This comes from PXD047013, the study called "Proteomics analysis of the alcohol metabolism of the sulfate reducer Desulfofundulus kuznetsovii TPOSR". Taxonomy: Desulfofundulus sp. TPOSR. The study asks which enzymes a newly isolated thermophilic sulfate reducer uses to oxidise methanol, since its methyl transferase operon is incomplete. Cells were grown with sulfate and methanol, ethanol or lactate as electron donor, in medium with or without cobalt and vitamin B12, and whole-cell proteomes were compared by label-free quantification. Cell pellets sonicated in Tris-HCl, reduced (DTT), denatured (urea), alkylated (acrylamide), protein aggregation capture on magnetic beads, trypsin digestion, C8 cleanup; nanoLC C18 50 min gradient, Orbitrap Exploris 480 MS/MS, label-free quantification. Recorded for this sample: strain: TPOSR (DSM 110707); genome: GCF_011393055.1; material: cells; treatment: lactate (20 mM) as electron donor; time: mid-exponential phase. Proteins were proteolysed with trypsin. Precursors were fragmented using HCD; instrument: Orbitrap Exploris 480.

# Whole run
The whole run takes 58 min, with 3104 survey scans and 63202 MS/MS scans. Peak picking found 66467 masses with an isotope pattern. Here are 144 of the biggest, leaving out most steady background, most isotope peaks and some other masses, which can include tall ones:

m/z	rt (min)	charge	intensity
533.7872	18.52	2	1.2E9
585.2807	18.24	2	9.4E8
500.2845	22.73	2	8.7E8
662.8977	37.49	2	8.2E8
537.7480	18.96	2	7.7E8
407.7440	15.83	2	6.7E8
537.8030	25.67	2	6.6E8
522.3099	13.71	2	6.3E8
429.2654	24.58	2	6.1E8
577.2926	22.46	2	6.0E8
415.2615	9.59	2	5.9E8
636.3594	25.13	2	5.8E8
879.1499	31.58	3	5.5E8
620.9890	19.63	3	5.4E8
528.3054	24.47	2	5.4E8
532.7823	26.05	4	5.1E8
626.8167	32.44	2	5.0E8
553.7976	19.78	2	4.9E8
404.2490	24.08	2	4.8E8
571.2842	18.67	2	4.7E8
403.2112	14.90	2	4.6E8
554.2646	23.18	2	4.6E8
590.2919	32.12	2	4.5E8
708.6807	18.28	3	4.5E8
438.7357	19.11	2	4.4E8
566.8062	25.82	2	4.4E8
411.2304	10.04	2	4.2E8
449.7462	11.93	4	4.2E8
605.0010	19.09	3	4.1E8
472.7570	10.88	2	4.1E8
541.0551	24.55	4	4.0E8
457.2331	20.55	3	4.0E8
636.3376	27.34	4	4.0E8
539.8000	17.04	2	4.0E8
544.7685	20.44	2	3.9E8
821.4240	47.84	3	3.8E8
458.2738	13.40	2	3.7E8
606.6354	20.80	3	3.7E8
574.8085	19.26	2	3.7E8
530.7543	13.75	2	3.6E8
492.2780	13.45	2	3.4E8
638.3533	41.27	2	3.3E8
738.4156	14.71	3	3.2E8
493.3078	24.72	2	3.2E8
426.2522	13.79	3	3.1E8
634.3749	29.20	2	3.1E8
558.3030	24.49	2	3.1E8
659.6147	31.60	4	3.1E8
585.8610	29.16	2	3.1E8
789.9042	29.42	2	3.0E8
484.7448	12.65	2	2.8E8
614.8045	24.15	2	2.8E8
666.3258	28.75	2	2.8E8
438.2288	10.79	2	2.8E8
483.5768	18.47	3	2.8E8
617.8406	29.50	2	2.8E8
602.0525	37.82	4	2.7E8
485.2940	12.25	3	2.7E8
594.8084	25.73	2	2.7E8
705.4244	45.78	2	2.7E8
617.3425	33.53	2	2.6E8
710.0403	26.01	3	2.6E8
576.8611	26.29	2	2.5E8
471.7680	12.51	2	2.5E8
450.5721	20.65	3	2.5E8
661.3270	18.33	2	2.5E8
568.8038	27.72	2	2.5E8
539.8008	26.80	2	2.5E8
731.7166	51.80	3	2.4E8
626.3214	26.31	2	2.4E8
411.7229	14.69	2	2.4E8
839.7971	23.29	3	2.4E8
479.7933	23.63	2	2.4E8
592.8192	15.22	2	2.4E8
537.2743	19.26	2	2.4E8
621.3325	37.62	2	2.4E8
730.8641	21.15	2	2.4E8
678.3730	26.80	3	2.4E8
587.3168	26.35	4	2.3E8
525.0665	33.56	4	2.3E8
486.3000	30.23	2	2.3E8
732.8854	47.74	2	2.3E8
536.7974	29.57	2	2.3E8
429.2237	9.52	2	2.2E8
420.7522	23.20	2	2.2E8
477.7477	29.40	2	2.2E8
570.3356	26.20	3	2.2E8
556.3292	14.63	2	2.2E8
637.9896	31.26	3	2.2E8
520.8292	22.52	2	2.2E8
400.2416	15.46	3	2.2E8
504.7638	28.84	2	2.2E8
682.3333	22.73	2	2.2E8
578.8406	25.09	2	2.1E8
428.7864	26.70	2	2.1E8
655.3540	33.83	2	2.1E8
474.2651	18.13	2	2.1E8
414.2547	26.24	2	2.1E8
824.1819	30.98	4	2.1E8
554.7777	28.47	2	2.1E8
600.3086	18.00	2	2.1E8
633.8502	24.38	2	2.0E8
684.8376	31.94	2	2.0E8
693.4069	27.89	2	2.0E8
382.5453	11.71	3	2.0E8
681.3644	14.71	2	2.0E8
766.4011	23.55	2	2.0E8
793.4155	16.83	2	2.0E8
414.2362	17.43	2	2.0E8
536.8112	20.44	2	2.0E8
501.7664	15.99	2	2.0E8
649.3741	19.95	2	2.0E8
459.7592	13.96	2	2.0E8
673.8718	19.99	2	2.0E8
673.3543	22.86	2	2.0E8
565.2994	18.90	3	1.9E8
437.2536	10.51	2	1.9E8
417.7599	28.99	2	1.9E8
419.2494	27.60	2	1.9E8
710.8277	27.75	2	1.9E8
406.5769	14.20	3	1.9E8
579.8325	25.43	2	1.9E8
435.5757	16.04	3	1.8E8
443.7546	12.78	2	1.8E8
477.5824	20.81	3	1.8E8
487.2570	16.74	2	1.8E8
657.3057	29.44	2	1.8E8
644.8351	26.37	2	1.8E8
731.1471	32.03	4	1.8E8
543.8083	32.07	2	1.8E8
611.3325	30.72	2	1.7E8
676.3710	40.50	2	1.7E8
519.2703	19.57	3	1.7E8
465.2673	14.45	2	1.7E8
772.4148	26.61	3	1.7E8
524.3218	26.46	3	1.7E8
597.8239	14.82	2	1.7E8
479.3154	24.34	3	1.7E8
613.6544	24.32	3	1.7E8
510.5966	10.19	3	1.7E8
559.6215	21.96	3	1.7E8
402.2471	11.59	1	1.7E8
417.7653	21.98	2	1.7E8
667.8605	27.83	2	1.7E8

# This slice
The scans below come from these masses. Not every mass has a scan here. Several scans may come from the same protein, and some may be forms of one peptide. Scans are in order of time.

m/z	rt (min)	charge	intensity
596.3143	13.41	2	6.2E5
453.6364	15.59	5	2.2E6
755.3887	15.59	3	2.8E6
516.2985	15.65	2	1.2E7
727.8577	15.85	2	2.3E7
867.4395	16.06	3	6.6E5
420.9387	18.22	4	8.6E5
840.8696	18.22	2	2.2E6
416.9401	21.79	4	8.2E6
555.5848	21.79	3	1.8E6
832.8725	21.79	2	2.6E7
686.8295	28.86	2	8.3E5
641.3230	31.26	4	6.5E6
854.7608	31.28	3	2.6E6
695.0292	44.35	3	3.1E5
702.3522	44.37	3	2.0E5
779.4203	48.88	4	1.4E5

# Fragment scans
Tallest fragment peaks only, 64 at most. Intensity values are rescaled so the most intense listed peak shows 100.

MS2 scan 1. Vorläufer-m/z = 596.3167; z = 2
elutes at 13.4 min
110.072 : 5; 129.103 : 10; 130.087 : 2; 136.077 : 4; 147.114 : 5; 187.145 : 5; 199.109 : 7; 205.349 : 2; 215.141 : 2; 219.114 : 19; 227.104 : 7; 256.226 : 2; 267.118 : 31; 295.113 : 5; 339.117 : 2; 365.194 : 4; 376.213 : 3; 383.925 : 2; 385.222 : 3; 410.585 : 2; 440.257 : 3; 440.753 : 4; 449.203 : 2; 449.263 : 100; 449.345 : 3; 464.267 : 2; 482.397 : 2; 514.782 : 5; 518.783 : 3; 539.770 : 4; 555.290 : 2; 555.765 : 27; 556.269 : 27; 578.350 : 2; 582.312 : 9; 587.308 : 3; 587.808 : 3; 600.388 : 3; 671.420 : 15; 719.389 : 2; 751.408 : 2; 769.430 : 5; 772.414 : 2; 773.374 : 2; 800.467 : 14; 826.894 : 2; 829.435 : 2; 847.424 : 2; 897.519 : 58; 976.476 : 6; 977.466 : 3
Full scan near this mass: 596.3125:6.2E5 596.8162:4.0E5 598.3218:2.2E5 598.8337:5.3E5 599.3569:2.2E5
Peptide: YMPEATRPVK - 99%
From: Succinate dehydrogenase / fumarate reductase flavoprotein subunit (SAMN02745219_03089, A0A1M6L904, Desulfofundulus thermosubterraneus)
Fragment assignments: 129.103 (y1-H2O), 130.087 (y1-NH3), 136.077 (immonium Y), 147.114 (y1), 199.109 (int PE-CO), 227.104 (int PE), 267.118 (a2), 295.113 (b2), 440.257 (y8-H2O++), 440.753 (y8-NH3++), 449.263 (y8++), 514.782 (y9++), 555.290 (int PEATR), 587.308 (prec-H2O++), 587.808 (prec-NH3++), 600.388 (y5), 671.420 (y6), 800.467 (y7), 897.519 (y8)

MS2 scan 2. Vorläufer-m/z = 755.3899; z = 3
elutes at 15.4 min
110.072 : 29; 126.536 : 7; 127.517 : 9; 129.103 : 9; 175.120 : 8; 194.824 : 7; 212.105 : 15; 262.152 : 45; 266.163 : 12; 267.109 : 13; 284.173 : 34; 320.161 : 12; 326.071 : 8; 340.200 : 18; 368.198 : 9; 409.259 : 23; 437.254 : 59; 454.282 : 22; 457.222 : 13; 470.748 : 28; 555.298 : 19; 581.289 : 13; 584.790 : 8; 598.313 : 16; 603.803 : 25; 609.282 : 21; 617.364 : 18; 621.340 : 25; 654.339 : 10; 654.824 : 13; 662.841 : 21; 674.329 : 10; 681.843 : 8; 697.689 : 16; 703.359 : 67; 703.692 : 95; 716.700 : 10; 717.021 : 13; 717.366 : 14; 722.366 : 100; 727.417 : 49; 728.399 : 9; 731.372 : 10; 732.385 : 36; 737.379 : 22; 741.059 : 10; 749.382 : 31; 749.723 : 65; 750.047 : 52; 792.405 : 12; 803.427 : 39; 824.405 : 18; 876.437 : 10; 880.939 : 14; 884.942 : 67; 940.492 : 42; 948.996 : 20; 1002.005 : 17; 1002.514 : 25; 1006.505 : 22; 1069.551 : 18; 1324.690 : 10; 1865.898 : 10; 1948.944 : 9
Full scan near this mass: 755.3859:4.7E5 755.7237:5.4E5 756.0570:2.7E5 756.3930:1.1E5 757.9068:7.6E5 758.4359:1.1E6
Peptide: VGPNKGEKFTHEHADLLESR - 99%
From: Succinate dehydrogenase / fumarate reductase flavoprotein subunit (SAMN02745219_03089, A0A1M6L904, Desulfofundulus thermosubterraneus)
Fragment assignments: 110.072 (immonium H), 129.103 (a2), 175.120 (y1), 212.105 (int PN), 262.152 (y2), 267.109 (int HE), 340.200 (a4), 368.198 (b4), 470.748 (y8++), 598.313 (b11++), 603.803 (y10++), 617.364 (y5), 654.339 (b12-NH3++), 662.841 (b12++), 703.359 (y18+++), 703.692 (y18+++ isotope), 722.366 (b13-H2O++), 731.372 (b13++), 732.385 (y6), 749.382 (prec-H2O+++), 749.723 (prec-NH3+++), 803.427 (y7), 824.405 (b15++), 876.437 (y15-NH3++), 880.939 (b16++), 884.942 (y15++), 940.492 (y8), 948.996 (y16++), 1002.005 (b18++), 1002.514 (b18++ isotope), 1069.551 (y9), 1324.690 (b12)

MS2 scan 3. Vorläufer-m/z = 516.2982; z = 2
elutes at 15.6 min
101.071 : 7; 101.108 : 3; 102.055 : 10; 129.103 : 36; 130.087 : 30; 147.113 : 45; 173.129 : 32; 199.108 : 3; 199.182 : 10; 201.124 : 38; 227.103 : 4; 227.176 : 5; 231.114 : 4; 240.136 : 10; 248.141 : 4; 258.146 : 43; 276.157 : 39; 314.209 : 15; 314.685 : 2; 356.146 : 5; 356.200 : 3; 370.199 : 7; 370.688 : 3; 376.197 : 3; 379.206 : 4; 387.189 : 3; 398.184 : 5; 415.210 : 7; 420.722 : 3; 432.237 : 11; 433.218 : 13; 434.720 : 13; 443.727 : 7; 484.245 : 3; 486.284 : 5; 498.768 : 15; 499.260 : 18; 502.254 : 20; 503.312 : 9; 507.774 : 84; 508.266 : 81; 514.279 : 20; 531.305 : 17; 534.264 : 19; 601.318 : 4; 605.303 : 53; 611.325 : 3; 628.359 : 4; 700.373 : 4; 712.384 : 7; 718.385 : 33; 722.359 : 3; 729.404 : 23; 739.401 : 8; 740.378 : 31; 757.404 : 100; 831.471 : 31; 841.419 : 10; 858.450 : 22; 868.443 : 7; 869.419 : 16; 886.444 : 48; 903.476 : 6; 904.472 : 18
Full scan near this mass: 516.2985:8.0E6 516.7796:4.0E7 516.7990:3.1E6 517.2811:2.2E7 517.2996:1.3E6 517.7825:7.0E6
Peptide: TVIIATGGSGR - 99%
From: Succinate dehydrogenase / fumarate reductase flavoprotein subunit (SAMN02745219_03089, A0A1M6L904, Desulfofundulus thermosubterraneus)
Fragment assignments: 173.129 (a2), 201.124 (b2), 314.209 (b3), 376.197 (y4), 415.210 (y5-H2O), 433.218 (y5), 534.264 (y6), 605.303 (y7), 700.373 (y8-H2O), 718.385 (y8), 831.471 (y9)
Probably co-isolated: QFRVPEEK, charge 2, m/z 516.78; its peaks: 147.113 (y1), 276.157 (y2), 432.237 (b3), 502.254 (y4), 531.305 (b4), 601.318 (y5), 628.359 (b5), 757.404 (b6), 886.444 (b7)

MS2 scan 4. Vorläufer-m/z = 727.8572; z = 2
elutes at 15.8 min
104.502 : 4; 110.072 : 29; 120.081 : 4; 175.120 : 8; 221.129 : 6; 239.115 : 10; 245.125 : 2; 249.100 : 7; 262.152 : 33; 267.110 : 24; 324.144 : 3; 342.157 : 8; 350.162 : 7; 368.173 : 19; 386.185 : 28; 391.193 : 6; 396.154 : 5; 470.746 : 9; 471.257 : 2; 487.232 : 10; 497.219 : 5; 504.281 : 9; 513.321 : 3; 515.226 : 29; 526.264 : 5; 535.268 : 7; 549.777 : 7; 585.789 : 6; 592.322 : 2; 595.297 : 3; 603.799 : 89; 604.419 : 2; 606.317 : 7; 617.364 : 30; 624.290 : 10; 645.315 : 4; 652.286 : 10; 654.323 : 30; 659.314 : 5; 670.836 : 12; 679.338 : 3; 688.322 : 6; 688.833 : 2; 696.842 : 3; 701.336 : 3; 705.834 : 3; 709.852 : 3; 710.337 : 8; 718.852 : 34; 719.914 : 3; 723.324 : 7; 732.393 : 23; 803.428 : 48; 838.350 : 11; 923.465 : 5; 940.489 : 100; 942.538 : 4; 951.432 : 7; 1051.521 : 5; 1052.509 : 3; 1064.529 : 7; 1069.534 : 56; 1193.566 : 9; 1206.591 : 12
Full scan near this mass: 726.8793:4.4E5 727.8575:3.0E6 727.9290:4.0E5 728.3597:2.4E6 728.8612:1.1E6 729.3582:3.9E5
Against scan 2, the neutral mass is about 809.45 Da lighter. Recurring here: that scan's y2, y5, y6, y7, y8, y8++, y9 and y10++.
Peptide: FTHEHADLLESR - 99%
From: Succinate dehydrogenase / fumarate reductase flavoprotein subunit (SAMN02745219_03089, A0A1M6L904, Desulfofundulus thermosubterraneus)
Fragment assignments: 110.072 (immonium H), 120.081 (immonium F), 175.120 (y1), 221.129 (a2), 239.115 (int TH), 245.125 (y2-NH3), 249.100 (int HE-H2O), 262.152 (y2), 267.110 (int HE), 368.173 (b3-H2O), 386.185 (b3), 391.193 (y3), 470.746 (y8++), 487.232 (a4), 497.219 (b4-H2O), 504.281 (y4), 515.226 (b4), 526.264 (y9-H2O++), 535.268 (y9++), 603.799 (y10++), 617.364 (y5), 624.290 (a5), 645.315 (y11-H2O++), 652.286 (b5), 654.323 (y11++), 718.852 (prec-H2O++), 723.324 (b6), 732.393 (y6), 803.428 (y7), 838.350 (b7), 923.465 (y8-NH3), 940.489 (y8), 951.432 (b8), 1051.521 (y9-H2O), 1052.509 (y9-NH3), 1064.529 (b9), 1069.534 (y9), 1193.566 (b10), 1206.591 (y10)

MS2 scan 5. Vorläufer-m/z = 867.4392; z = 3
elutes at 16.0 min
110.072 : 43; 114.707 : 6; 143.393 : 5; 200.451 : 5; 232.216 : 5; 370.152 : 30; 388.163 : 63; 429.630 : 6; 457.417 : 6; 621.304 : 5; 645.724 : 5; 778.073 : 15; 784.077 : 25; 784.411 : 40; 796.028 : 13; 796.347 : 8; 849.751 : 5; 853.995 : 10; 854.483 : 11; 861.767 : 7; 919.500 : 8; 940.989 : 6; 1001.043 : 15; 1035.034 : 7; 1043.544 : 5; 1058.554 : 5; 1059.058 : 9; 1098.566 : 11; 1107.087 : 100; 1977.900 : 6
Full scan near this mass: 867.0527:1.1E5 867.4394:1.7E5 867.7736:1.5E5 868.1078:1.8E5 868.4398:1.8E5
Peptide: SYHPDYMPEATRPVKVGPNKGEK - 60%
From: Succinate dehydrogenase / fumarate reductase flavoprotein subunit (SAMN02745219_03089, A0A1M6L904, Desulfofundulus thermosubterraneus), if the peptide is right
Fragment assignments: 110.072 (immonium H), 370.152 (b3-H2O), 388.163 (b3), 784.077 (y21+++), 784.411 (y21+++ isotope), 853.995 (y16++), 861.767 (prec-NH3+++), 919.500 (y17++), 1001.043 (y18++), 1058.554 (y19++), 1059.058 (y19++ isotope), 1098.566 (y20-NH3++), 1107.087 (y20++)

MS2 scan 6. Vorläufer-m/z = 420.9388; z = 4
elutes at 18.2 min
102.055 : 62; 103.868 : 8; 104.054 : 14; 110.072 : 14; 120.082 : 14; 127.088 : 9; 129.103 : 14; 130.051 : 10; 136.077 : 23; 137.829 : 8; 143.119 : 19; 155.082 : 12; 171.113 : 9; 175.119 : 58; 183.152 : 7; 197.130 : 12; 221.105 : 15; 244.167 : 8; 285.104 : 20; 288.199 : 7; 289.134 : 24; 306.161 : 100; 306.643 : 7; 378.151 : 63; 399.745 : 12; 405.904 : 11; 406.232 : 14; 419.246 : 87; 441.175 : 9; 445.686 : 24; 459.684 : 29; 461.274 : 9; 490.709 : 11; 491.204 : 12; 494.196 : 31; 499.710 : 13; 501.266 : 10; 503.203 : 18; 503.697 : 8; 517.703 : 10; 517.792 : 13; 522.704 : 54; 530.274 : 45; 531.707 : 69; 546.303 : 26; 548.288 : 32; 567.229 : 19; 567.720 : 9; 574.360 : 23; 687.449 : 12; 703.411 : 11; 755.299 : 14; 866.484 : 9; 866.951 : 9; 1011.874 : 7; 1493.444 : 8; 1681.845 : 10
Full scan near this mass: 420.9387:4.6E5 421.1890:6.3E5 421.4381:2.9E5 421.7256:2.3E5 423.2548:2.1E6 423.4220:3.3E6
Peptide: M(+15.99)HFAHDYSGAEIMR - 99%
From: Succinate dehydrogenase / fumarate reductase flavoprotein subunit (SAMN02745219_03089, A0A1M6L904, Desulfofundulus thermosubterraneus)
Fragment assignments: 102.055 (immonium E), 104.054 (immonium M), 110.072 (immonium H), 120.082 (immonium F), 136.077 (immonium Y), 175.119 (y1), 221.105 (b2-CH4SO), 285.104 (b2), 289.134 (y2-NH3), 306.161 (y2), 378.151 (b6++), 419.246 (y3), 459.684 (b7++), 494.196 (b8-H2O++), 503.203 (b4), 522.704 (b9-H2O++), 530.274 (y4-H2O), 531.707 (b9++), 548.288 (y4), 567.229 (b10++), 755.299 (b6)

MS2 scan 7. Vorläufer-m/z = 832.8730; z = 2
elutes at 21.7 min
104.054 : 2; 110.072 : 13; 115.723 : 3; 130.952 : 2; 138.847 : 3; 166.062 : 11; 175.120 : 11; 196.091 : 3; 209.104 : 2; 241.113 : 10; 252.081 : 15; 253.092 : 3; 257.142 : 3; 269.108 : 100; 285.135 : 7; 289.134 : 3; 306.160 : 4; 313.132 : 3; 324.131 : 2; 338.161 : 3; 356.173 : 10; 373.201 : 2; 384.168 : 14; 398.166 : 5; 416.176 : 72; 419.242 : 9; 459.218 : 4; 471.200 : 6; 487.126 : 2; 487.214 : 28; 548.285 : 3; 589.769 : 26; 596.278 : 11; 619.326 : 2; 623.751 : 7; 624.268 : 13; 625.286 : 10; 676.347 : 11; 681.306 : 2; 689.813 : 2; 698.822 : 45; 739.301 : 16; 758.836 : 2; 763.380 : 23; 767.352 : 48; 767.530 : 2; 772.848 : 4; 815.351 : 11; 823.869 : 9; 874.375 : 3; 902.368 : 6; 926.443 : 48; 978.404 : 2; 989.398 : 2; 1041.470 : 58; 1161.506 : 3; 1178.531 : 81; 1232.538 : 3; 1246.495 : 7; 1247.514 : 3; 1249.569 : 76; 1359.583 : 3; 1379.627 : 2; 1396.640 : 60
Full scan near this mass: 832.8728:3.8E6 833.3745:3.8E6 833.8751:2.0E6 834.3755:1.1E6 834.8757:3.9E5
Relative to scan 6, the neutral mass is about 15.99 Da lighter. The peaks in common include scan 6's y1, y2, y3 and y4. Shifted by that mass: that scan's b2 to 269.108, b4 to 487.214, b6 to 739.301.
Peptide: MHFAHDYSGAEIMR - 99%
From: Succinate dehydrogenase / fumarate reductase flavoprotein subunit (SAMN02745219_03089, A0A1M6L904, Desulfofundulus thermosubterraneus)
Fragment assignments: 104.054 (immonium M), 110.072 (immonium H), 175.120 (y1), 209.104 (int AH), 241.113 (a2), 253.092 (int HD), 257.142 (int HF-CO), 269.108 (b2), 285.135 (int HF), 289.134 (y2-NH3), 306.160 (y2), 324.131 (int AHD), 356.173 (int HFA), 398.166 (b3-H2O), 416.176 (b3), 419.242 (y3), 459.218 (a4), 471.200 (int FAHD), 487.214 (b4), 548.285 (y4), 589.769 (y10++), 596.278 (a5), 619.326 (y5), 623.751 (b11++), 624.268 (b5), 625.286 (y11++), 676.347 (y6), 689.813 (y12-H2O++), 698.822 (y12++), 739.301 (b6), 758.836 (y13-NH3++), 763.380 (y7), 767.352 (y13++), 823.869 (prec-H2O++), 874.375 (a7), 902.368 (b7), 926.443 (y8), 989.398 (b8), 1041.470 (y9), 1161.506 (y10-NH3), 1178.531 (y10), 1232.538 (y11-NH3), 1246.495 (b11), 1249.569 (y11), 1359.583 (b12), 1396.640 (y12)

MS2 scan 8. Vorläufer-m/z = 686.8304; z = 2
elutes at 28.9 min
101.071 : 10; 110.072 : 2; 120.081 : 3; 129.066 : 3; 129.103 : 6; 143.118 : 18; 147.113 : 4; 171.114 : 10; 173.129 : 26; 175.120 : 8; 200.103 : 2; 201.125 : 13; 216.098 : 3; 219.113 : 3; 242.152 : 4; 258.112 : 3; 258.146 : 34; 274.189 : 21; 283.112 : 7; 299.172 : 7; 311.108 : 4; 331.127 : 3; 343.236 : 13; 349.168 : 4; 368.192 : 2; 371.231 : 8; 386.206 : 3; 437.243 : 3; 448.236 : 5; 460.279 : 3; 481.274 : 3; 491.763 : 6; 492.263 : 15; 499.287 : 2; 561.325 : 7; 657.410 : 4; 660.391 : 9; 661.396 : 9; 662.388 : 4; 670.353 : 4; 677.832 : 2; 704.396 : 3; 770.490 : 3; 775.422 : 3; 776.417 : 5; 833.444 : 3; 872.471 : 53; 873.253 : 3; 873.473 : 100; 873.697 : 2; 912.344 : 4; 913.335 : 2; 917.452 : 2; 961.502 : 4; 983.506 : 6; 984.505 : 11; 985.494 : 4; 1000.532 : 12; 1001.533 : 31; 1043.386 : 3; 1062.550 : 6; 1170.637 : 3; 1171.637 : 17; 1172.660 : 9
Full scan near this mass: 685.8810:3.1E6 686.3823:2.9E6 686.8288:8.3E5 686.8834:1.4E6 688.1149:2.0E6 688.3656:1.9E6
Peptide: M(+15.99)YTQEMLEAIK - 90%
From: Succinate dehydrogenase / fumarate reductase flavoprotein subunit (SAMN02745219_03089, A0A1M6L904, Desulfofundulus thermosubterraneus)
Fragment assignments: 101.071 (immonium Q), 129.103 (y1-H2O), 147.113 (y1), 283.112 (a2), 311.108 (b2), 460.279 (y4), 677.832 (prec-H2O++), 704.396 (y6), 833.444 (y7), 961.502 (y8), 1062.550 (y9)

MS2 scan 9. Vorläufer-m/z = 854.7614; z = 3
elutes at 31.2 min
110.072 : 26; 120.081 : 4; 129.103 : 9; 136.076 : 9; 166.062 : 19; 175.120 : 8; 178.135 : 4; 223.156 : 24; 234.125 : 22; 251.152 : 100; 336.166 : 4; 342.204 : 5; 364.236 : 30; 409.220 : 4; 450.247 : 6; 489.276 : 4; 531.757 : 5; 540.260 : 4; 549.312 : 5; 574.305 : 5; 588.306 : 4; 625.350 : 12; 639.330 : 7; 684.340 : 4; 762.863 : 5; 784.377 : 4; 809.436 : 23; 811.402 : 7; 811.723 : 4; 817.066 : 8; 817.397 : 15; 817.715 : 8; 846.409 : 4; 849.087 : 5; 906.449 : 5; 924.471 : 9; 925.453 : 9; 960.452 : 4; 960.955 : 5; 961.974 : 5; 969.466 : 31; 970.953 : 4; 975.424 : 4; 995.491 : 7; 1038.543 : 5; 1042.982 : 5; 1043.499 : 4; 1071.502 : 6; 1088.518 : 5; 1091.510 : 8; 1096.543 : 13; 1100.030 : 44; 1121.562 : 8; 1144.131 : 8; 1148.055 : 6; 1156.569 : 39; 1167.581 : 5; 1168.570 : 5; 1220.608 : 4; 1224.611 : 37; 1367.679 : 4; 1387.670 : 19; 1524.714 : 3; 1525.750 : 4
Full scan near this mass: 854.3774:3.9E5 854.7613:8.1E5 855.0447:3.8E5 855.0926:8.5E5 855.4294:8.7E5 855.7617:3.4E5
Peptide: LHIGGFPTTNHYGATADGIVMAYR - 99%
From: Succinate dehydrogenase / fumarate reductase flavoprotein subunit (SAMN02745219_03089, A0A1M6L904, Desulfofundulus thermosubterraneus)
Fragment assignments: 110.072 (immonium H), 120.081 (immonium F), 136.076 (immonium Y), 175.120 (y1), 223.156 (a2), 251.152 (b2), 364.236 (b3), 409.220 (y3), 540.260 (y4), 588.306 (b11++), 625.350 (b6), 639.330 (y5), 762.863 (y14++), 784.377 (b15++), 809.436 (y7), 811.402 (b16-NH3++), 817.066 (y23+++), 817.397 (y23+++ isotope), 849.087 (prec-NH3+++), 906.449 (y8-H2O), 924.471 (y8), 960.452 (y18-H2O++), 960.955 (y18-NH3++), 969.466 (y18++), 995.491 (y9), 1038.543 (b10), 1042.982 (y19++), 1071.502 (y20++), 1091.510 (y21-NH3++), 1096.543 (y10), 1100.030 (y21++), 1148.055 (y22-NH3++), 1156.569 (y22++), 1167.581 (y11), 1224.611 (y12), 1387.670 (y13), 1524.714 (y14)

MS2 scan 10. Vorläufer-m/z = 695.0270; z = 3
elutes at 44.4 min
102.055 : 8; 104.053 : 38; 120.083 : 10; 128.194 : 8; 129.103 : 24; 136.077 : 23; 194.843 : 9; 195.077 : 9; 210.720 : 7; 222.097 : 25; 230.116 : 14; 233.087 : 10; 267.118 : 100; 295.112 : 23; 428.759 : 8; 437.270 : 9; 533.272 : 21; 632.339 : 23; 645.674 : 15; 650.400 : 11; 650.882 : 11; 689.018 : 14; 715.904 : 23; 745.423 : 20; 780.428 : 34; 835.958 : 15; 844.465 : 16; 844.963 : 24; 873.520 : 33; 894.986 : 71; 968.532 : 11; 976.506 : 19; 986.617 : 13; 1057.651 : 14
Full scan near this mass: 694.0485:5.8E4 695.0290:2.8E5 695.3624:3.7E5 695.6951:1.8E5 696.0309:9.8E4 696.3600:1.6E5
Peptide: MYTQEMLEAIKLVEQTR - 99%
From: Succinate dehydrogenase / fumarate reductase flavoprotein subunit (SAMN02745219_03089, A0A1M6L904, Desulfofundulus thermosubterraneus)
Fragment assignments: 102.055 (immonium E), 104.053 (immonium M), 136.077 (immonium Y), 230.116 (int TQ), 267.118 (a2), 295.112 (b2), 437.270 (y7++), 533.272 (y4), 632.339 (y5), 689.018 (prec-H2O+++), 715.904 (y12++), 745.423 (y6), 780.428 (y13++), 835.958 (y14-NH3++), 844.465 (y14++), 844.963 (y14++ isotope), 873.520 (y7), 894.986 (y15++), 976.506 (y16++), 986.617 (y8), 1057.651 (y9)

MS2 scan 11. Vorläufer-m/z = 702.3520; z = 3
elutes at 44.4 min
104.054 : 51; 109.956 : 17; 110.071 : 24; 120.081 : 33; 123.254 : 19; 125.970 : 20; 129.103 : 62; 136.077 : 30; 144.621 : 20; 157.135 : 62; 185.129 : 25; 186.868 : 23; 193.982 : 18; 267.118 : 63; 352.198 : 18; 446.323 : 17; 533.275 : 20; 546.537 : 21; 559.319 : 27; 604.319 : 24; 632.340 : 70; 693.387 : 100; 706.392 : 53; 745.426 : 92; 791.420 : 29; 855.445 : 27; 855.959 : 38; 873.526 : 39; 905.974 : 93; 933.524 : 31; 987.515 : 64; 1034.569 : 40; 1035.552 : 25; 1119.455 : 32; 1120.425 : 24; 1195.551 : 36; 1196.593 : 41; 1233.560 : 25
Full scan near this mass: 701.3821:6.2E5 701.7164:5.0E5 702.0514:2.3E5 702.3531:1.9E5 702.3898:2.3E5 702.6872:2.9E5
Against scan 10, the neutral mass is about 21.97 Da heavier. The peaks in common include scan 10's y4, y5, y6 and y7. Moved by the same mass, divided by the ion's charge: scan 10's y13++ to 791.420, y14++ to 855.445, y15++ to 905.974, y16++ to 987.515.
Peptide: MYTQEMLEAIKLVEQTR with a sodium ion in place of a proton (+21.982 Da); the site is not settled - 90%
From: Succinate dehydrogenase / fumarate reductase flavoprotein subunit (SAMN02745219_03089, A0A1M6L904, Desulfofundulus thermosubterraneus)
Fragment assignments: 104.054 (immonium M), 136.077 (immonium Y), 157.135 (int AI-CO), 185.129 (int AI), 267.118 (a2), 533.275 (y4), 604.319 (y15+++), 632.340 (y5), 745.426 (y6), 791.420 (y13++), 855.445 (y14++), 873.526 (y7), 905.974 (y15++), 987.515 (y16++), 1119.455 (b9)

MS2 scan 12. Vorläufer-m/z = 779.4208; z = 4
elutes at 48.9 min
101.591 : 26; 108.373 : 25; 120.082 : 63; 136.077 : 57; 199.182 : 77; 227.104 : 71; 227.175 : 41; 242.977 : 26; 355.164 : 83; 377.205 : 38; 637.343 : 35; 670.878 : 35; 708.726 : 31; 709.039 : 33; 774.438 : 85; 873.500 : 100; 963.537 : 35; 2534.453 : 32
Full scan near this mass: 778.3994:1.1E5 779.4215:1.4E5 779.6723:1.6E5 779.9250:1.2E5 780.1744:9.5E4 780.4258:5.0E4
Peptide: LIYLDATQFHPTGVAFPEQIVGQLVTEK - 60%
From: Succinate dehydrogenase / fumarate reductase flavoprotein subunit (SAMN02745219_03089, A0A1M6L904, Desulfofundulus thermosubterraneus), if the peptide is right
Fragment assignments: 120.082 (immonium F), 136.077 (immonium Y), 199.182 (a2), 227.104 (int PE), 227.175 (b2), 355.164 (int PEQ), 377.205 (y3), 670.878 (y12++), 774.438 (y7), 873.500 (y8)

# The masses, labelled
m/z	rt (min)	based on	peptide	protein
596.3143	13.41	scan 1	YMPEATRPVK	Succinate dehydrogenase / fumarate reductase flavoprotein subunit (A0A1M6L904)
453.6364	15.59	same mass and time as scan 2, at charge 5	VGPNKGEKFTHEHADLLESR	Succinate dehydrogenase / fumarate reductase flavoprotein subunit (A0A1M6L904)
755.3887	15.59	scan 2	VGPNKGEKFTHEHADLLESR	Succinate dehydrogenase / fumarate reductase flavoprotein subunit (A0A1M6L904)
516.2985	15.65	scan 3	TVIIATGGSGR	Succinate dehydrogenase / fumarate reductase flavoprotein subunit (A0A1M6L904)
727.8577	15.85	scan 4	FTHEHADLLESR	Succinate dehydrogenase / fumarate reductase flavoprotein subunit (A0A1M6L904)
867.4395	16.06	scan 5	SYHPDYMPEATRPVKVGPNKGEK (uncertain)	Succinate dehydrogenase / fumarate reductase flavoprotein subunit (A0A1M6L904), if the peptide is right
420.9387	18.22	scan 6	M(+15.99)HFAHDYSGAEIMR	Succinate dehydrogenase / fumarate reductase flavoprotein subunit (A0A1M6L904)
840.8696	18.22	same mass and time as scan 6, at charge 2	M(+15.99)HFAHDYSGAEIMR	Succinate dehydrogenase / fumarate reductase flavoprotein subunit (A0A1M6L904)
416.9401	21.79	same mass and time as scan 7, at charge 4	MHFAHDYSGAEIMR	Succinate dehydrogenase / fumarate reductase flavoprotein subunit (A0A1M6L904)
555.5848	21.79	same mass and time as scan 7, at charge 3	MHFAHDYSGAEIMR	Succinate dehydrogenase / fumarate reductase flavoprotein subunit (A0A1M6L904)
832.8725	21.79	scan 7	MHFAHDYSGAEIMR	Succinate dehydrogenase / fumarate reductase flavoprotein subunit (A0A1M6L904)
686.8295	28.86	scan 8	M(+15.99)YTQEMLEAIK	Succinate dehydrogenase / fumarate reductase flavoprotein subunit (A0A1M6L904)
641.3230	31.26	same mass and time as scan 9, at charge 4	LHIGGFPTTNHYGATADGIVMAYR	Succinate dehydrogenase / fumarate reductase flavoprotein subunit (A0A1M6L904)
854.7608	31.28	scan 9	LHIGGFPTTNHYGATADGIVMAYR	Succinate dehydrogenase / fumarate reductase flavoprotein subunit (A0A1M6L904)
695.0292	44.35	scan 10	MYTQEMLEAIKLVEQTR	Succinate dehydrogenase / fumarate reductase flavoprotein subunit (A0A1M6L904)
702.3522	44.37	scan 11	MYTQEMLEAIKLVEQTR + a sodium ion in place of a proton (+21.982 Da) (site open)	Succinate dehydrogenase / fumarate reductase flavoprotein subunit (A0A1M6L904)
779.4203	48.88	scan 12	LIYLDATQFHPTGVAFPEQIVGQLVTEK (uncertain)	Succinate dehydrogenase / fumarate reductase flavoprotein subunit (A0A1M6L904), if the peptide is right

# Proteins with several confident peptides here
- Scans 1, 2, 3, 4, 6, 7, 8, 9, 10 and 11: 8 peptides of Succinate dehydrogenase / fumarate reductase flavoprotein subunit (SAMN02745219_03089, A0A1M6L904, Desulfofundulus thermosubterraneus). These scans cover residues 1-17, 44-73, 207-220 and 270-304 of its 533 residues. Scans 5 and 12 may belong here too.